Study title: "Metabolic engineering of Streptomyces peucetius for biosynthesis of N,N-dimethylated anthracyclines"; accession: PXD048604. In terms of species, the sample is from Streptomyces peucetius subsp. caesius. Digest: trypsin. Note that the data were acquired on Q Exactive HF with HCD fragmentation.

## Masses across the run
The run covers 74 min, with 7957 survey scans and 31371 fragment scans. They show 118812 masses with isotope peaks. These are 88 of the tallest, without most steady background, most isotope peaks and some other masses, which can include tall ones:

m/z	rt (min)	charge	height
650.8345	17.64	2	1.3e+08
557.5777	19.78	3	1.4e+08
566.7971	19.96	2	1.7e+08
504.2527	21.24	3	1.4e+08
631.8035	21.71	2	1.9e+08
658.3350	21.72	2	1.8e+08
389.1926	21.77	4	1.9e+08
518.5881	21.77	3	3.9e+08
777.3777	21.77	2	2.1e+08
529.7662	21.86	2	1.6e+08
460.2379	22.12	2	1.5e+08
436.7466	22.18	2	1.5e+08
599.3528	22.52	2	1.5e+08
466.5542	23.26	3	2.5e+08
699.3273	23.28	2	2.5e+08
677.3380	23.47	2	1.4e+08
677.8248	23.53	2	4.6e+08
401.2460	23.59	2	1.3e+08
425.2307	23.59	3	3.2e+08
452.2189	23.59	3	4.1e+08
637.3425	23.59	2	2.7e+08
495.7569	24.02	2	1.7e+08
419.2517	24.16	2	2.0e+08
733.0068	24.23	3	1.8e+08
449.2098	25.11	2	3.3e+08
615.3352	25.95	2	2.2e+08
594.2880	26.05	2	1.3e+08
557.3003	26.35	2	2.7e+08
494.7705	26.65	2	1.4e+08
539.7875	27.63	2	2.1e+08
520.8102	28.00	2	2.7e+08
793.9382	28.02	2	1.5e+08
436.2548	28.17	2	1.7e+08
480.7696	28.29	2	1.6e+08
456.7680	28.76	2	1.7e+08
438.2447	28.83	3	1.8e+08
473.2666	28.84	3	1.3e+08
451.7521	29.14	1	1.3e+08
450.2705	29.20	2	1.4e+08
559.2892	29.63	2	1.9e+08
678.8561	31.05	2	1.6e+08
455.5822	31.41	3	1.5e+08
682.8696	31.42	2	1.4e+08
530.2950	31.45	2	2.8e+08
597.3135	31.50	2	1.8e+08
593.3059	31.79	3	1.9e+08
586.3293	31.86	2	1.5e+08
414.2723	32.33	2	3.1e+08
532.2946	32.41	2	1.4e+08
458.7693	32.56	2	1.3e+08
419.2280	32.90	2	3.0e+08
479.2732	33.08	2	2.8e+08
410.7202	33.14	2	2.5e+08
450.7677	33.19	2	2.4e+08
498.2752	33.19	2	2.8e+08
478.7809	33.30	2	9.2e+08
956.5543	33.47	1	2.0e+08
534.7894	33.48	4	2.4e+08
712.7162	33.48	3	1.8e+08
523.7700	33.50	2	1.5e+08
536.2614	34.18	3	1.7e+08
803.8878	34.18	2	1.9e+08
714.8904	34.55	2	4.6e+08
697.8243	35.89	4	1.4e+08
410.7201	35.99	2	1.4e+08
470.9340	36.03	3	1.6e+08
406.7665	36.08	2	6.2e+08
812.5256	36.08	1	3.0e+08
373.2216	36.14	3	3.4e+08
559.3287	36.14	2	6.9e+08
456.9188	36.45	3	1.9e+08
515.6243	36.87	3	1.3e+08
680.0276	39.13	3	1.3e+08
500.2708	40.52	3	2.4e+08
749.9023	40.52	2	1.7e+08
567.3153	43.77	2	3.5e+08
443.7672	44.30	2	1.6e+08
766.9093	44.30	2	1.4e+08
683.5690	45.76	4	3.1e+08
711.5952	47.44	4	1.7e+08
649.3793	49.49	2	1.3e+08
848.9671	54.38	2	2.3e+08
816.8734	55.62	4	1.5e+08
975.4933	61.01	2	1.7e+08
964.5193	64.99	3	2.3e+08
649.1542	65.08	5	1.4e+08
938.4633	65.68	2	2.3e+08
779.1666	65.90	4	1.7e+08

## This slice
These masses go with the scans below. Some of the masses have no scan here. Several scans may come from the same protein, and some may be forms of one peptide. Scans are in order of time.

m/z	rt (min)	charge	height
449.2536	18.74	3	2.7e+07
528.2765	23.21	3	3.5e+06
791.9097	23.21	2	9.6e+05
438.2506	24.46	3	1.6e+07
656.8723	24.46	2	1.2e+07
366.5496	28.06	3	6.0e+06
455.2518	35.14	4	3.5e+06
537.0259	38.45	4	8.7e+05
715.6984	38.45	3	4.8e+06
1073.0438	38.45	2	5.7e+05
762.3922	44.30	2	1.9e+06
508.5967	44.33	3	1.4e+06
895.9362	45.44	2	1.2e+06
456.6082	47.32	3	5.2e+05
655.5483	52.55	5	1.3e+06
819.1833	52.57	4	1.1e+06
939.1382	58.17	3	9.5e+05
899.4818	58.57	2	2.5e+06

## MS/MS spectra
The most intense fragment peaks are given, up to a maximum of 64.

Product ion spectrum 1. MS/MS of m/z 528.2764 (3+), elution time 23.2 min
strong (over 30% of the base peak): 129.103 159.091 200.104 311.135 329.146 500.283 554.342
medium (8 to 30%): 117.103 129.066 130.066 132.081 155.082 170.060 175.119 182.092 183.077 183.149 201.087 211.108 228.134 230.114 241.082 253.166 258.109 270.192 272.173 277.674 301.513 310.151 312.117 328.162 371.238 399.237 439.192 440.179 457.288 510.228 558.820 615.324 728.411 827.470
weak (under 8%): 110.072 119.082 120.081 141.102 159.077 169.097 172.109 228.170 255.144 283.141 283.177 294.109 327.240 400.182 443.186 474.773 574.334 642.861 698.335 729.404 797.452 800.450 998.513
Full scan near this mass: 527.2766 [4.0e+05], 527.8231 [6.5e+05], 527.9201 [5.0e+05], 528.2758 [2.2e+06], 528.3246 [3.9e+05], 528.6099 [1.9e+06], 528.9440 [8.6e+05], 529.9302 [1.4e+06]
Labelled peaks:
mz,ion
159.091,imm. W
175.119,y1
211.108,b2-NH3
228.134,b2
255.144,y2-NH3
272.173,y2
277.674,y5^2
283.177,int(PGK)
457.288,y4
554.342,y5
797.452,y7
998.513,y9
Peptide: VQTQQNSGWPGKPR
Match probability: 99%

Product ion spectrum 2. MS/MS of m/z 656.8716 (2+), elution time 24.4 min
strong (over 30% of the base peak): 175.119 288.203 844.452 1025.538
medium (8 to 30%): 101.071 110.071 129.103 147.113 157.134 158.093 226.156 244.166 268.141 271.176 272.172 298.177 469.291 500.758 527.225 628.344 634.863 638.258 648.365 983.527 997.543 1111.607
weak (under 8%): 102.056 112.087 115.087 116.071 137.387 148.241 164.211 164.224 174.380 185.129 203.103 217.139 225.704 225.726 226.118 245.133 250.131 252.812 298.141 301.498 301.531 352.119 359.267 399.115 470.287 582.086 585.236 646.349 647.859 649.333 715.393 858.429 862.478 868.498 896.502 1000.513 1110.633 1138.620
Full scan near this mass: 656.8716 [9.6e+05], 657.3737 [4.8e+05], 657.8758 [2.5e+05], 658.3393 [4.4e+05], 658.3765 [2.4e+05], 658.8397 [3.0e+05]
Labelled peaks:
mz,ion
101.071,imm. Q
102.056,imm. E
112.087,imm. R-NH3
157.134,a2
158.093,y1-NH3
175.119,y1
185.129,b2
271.176,y2-NH3
288.203,y2
469.291,b4
628.344,y6-H2O
646.349,y6
647.859,precursor-H2O^2
648.365,precursor-NH3^2
844.452,y8
868.498,a9
896.502,b9
983.527,y9-NH3
997.543,a10
1025.538,b10
1110.633,a11
1138.620,b11
Peptide: ALQRPTGATEIR
Match probability: 99%

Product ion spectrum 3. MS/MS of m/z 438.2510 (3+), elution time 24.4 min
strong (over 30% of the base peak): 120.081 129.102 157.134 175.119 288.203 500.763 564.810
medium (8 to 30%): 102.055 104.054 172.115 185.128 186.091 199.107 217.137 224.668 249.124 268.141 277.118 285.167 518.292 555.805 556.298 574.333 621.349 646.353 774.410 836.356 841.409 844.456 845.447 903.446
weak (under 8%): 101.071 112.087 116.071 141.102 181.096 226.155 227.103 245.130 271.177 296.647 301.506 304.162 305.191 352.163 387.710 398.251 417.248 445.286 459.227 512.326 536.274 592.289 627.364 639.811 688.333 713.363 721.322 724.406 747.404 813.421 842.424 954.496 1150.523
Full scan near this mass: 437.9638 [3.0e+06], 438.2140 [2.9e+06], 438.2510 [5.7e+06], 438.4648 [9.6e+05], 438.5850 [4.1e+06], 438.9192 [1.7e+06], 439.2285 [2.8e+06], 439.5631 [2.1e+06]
The same neutral mass as scan 2, at another charge and at about the same time. Shared peaks include scan 2's b2, y1, y2, y6 and y8.
Labelled peaks:
mz,ion
101.071,imm. Q
102.055,imm. E
112.087,imm. R-NH3
157.134,a2
175.119,y1
181.096,int(PT-H2O)
185.128,b2
199.107,int(PT)
271.177,y2-NH3
285.167,int(QR)
288.203,y2
398.251,int(LQR)
417.248,y3
518.292,y4
555.805,y10-H2O^2
556.298,y10-NH3^2
564.810,y10^2
621.349,y11^2
646.353,y6
724.406,b7
747.404,y7
844.456,y8
Peptide: ALQRPTGATEIR
Match probability: 99%
Probably co-isolated: FEPPKNSIDEC(cam)KER, 4+, precursor 437.96. Ions: b2 277.118, y2 304.162, y4 592.289, b6 713.363, y6 836.356, y9 1150.523

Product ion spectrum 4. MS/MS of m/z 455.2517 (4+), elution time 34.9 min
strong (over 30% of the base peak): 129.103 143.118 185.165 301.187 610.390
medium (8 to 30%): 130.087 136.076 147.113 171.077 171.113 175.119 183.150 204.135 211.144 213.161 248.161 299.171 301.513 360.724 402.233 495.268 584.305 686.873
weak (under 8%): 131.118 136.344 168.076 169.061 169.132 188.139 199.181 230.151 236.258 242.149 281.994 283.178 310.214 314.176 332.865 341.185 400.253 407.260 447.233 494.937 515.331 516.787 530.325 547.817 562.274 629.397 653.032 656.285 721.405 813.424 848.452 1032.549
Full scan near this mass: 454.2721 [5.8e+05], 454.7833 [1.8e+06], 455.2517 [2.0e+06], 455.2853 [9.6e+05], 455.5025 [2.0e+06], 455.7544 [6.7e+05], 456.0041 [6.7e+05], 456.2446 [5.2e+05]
Labelled peaks: -
Peptide: no peptide assigned

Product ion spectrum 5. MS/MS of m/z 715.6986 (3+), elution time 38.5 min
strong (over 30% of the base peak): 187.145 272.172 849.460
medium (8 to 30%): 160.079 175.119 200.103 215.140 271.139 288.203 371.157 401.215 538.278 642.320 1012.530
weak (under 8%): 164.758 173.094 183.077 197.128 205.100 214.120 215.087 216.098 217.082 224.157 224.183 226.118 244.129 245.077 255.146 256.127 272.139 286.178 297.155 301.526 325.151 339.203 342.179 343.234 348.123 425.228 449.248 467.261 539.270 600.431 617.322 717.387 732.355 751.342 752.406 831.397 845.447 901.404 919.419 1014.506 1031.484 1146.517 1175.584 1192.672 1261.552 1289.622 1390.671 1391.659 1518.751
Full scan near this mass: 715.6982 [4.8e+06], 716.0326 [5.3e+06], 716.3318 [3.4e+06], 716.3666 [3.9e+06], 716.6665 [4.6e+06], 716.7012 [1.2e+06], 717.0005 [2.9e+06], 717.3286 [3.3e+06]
Labelled peaks:
mz,ion
175.119,y1
187.145,a2
197.128,b2-H2O
200.103,int(AQ)
214.120,int(AAA)
215.140,b2
216.098,int(TN)
271.139,int(AQA)
286.178,b3
342.179,int(AQAA)
401.215,y3
425.228,y7^2
449.248,int(PTIH)
467.261,b5-H2O
538.278,y4
752.406,y6
849.460,y7
1012.530,y8
1175.584,y9
1289.622,y10
1390.671,y11
1518.751,y12
Peptide: TIAQAAAQTNYYPTIHPER
Match probability: 98%

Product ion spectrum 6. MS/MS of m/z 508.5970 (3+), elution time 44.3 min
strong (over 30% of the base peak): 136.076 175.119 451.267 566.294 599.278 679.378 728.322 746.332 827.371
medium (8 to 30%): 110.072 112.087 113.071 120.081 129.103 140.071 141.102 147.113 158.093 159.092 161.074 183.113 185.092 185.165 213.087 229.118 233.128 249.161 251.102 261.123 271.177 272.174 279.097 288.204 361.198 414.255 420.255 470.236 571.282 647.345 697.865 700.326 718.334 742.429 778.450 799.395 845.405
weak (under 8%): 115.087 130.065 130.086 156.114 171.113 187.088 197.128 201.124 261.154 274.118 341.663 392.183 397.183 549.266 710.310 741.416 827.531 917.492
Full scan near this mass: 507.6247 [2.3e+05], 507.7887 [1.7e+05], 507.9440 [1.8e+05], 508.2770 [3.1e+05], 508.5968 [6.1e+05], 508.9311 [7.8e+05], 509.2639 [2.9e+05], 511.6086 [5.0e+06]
Labelled peaks:
mz,ion
112.087,imm. R-NH3
136.076,imm. Y
158.093,y1-NH3
175.119,y1
201.124,int(EV-CO)
213.087,b2-H2O
229.118,int(EV)
251.102,int(DY-CO)
271.177,y2-NH3
279.097,int(DY)
288.204,y2
392.183,int(LDY)
451.267,y3
470.236,b4-H2O
549.266,y4-NH3
566.294,y4
599.278,b5-H2O
647.345,y10^2
679.378,y5
697.865,y11^2
718.334,a6
728.322,b6-H2O
746.332,b6
778.450,y6
845.405,b7
Peptide: ETTREEVLDYLR
Match probability: 99%

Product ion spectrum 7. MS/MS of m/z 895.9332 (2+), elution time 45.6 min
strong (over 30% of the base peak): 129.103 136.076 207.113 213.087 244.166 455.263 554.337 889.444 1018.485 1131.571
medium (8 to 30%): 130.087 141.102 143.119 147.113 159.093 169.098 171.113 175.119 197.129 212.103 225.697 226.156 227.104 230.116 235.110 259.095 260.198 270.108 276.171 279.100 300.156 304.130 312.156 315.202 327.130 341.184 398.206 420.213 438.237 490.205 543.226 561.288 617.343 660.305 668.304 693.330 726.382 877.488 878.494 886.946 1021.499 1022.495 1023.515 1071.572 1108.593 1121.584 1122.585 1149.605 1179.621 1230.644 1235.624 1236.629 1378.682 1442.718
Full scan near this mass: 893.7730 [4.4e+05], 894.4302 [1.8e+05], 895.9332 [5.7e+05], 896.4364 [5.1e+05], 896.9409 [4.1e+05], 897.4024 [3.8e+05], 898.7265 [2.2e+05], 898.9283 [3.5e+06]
Labelled peaks:
mz,ion
129.103,y1-H2O
130.087,y1-NH3
136.076,imm. Y
147.113,y1
197.129,int(VP)
207.113,a2
212.103,int(PN)
213.087,int(PD)
226.156,y2-H2O
235.110,b2
244.166,y2
270.108,int(GPD)
312.156,int(PDV)
327.130,int(GGPD)
341.184,y3-NH3
438.237,y4-NH3
455.263,y4
543.226,b6-H2O
554.337,y5
660.305,b7
726.382,y7
889.444,y8
1018.485,y9
1131.571,y10
1230.644,y11
1442.718,y13
Peptide: AYGGPDVLEYGDVPNPK
Match probability: 99%

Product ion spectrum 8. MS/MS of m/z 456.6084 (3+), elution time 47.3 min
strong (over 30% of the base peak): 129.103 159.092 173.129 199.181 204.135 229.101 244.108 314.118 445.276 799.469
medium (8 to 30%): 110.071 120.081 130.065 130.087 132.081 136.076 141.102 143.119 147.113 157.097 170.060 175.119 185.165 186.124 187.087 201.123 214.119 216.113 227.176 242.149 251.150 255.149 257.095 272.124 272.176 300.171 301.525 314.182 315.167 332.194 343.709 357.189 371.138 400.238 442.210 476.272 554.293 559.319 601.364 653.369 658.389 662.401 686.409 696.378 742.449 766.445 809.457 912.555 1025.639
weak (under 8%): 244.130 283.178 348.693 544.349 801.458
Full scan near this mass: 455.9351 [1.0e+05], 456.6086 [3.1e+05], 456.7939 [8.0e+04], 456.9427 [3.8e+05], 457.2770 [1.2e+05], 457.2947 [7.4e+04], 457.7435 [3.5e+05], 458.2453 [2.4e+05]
Labelled peaks:
mz,ion
129.103,a2
130.087,y1-NH3
147.113,y1
157.097,b2
159.092,imm. W
173.129,y3^2
400.238,y7^2
742.449,y6
799.469,y7
912.555,y8
1025.639,y9
Peptide: VGWIIGPK(cam)DVVK
Match probability: 60%
Next best: VGWIIGPKD(cam)VVK (confidence 10%)

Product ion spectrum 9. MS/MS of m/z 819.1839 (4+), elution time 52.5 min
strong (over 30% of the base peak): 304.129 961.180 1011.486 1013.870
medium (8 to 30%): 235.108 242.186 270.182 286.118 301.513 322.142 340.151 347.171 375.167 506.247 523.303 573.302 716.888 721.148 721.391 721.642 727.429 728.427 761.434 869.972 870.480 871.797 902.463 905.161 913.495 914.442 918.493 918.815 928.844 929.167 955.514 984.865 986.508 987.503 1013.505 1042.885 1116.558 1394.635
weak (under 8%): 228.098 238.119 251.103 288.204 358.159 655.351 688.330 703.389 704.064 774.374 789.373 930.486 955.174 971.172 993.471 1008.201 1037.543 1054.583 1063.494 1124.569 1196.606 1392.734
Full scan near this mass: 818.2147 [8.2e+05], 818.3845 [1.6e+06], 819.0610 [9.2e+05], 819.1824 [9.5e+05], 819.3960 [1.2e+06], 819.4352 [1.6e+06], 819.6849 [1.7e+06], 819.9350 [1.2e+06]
Labelled peaks:
mz,ion
235.108,b2
304.129,b3-H2O
322.142,b3
340.151,int(ELD-H2O)
358.159,int(ELD)
375.167,b4-H2O
703.389,y19^3
761.434,y14^2
905.161,y24^3
928.844,y25^3
961.180,y26^3
984.865,y27^3
1011.486,b19-H2O^2
1013.870,y28^3
1042.885,y29^3
1054.583,y19^2
1392.734,y25^2
Peptide: FSSAPATFELDTSRLEISSRPRPWPAVAGK
Match probability: 90%

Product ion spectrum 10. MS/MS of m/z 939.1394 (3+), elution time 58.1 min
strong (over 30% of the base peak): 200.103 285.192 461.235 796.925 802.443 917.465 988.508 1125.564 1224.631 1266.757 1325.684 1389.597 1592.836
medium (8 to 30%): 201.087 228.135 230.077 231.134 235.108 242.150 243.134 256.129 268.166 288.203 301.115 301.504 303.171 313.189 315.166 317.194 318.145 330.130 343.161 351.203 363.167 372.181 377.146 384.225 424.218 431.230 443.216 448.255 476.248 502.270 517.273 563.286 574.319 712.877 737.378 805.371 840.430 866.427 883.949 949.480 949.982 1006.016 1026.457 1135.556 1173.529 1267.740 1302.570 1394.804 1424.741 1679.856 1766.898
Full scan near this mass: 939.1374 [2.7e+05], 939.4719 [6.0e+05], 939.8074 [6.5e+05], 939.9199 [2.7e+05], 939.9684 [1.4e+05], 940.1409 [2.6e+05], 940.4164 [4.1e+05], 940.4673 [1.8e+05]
Labelled peaks:
mz,ion
200.103,b3
201.087,int(AE)
235.108,int(YA)
242.150,int(GAL)
243.134,int(EL)
256.129,int(SPA)
268.166,int(PAV)
285.192,a4
313.189,b4
317.194,y3
330.130,int(AEE)
343.161,int(SSPA)
443.216,int(AEEL)
448.255,a5
476.248,b5
517.273,y5
563.286,y11^2
712.877,y14^2
796.925,y16^2
802.443,y8
805.371,b8
840.430,y17^2
883.949,y18^2
917.465,y9
949.480,y19^2
949.982,b19^2
988.508,y10
1006.016,y20^2
1125.564,y11
1224.631,y12
1325.684,y13
1424.741,y14
1592.836,y16
1679.856,y17
1766.898,y18
Peptide: AGALYAEELMSSPAVTVHADATIAEAAR
Match probability: 99%
Probably co-isolated: FDGGISEFC(cam)EYLAQDK, 2+, precursor 939.92. Ions: b4 377.146, y4 461.235, y5 574.319, y6 737.378, y7 866.427, y8 1026.457, y9 1173.529, y10 1302.570, y11 1389.597

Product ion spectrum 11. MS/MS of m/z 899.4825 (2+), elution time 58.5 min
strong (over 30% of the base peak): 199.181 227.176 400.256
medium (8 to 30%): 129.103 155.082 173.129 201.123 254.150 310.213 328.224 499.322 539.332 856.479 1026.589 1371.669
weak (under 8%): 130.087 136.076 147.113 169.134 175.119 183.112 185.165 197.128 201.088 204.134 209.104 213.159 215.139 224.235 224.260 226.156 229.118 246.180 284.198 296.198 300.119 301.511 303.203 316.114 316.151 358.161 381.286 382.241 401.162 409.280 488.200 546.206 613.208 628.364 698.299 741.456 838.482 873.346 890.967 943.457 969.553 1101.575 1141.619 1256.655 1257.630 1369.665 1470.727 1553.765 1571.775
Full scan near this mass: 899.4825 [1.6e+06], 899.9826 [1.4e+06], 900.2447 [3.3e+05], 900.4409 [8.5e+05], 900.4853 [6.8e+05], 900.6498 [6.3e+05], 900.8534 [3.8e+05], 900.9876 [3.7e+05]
Labelled peaks:
mz,ion
129.103,y1-H2O
130.087,y1-NH3
147.113,y1
155.082,int(PG)
169.134,int(VP-CO)
173.129,int(TV-CO)
183.112,int(TV-H2O)
197.128,int(VP)
199.181,a2
201.123,int(TV)
215.139,int(LT)
227.176,b2
229.118,int(LD)
246.180,y2
254.150,int(VPG)
303.203,y3
310.213,b3-H2O
316.151,int(TVD)
328.224,b3
358.161,int(DLE)
400.256,y4
409.280,b4-H2O
499.322,y5
628.364,y6
741.456,y7
838.482,y8-H2O
856.479,y8
890.967,precursor-NH3^2
969.553,y9
1026.589,y10
1141.619,y11
1256.655,y12
1371.669,y13
1470.727,y14
1553.765,y15-H2O
1571.775,y15
Peptide: ILTVDDDGLDLEVPGVK
Match probability: 99%

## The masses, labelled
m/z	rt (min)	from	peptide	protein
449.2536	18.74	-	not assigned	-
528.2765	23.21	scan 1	VQTQQNSGWPGKPR	-
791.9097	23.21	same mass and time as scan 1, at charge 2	VQTQQNSGWPGKPR	-
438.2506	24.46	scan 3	ALQRPTGATEIR	-
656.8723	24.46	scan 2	ALQRPTGATEIR	-
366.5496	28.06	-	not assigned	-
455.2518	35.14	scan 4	not assigned	-
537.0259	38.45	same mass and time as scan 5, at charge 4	TIAQAAAQTNYYPTIHPER	-
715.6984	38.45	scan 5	TIAQAAAQTNYYPTIHPER	-
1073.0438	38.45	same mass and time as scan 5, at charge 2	TIAQAAAQTNYYPTIHPER	-
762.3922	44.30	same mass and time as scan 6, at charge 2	ETTREEVLDYLR	-
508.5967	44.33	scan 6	ETTREEVLDYLR	-
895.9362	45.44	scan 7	AYGGPDVLEYGDVPNPK	-
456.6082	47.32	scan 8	VGWIIGPK(cam)DVVK (uncertain)	Aminotransferase (A0ABY6IA23), if the peptide is right
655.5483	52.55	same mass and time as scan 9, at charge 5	FSSAPATFELDTSRLEISSRPRPWPAVAGK	-
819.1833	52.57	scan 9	FSSAPATFELDTSRLEISSRPRPWPAVAGK	-
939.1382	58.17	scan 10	AGALYAEELMSSPAVTVHADATIAEAAR	-
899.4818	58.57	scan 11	ILTVDDDGLDLEVPGVK	-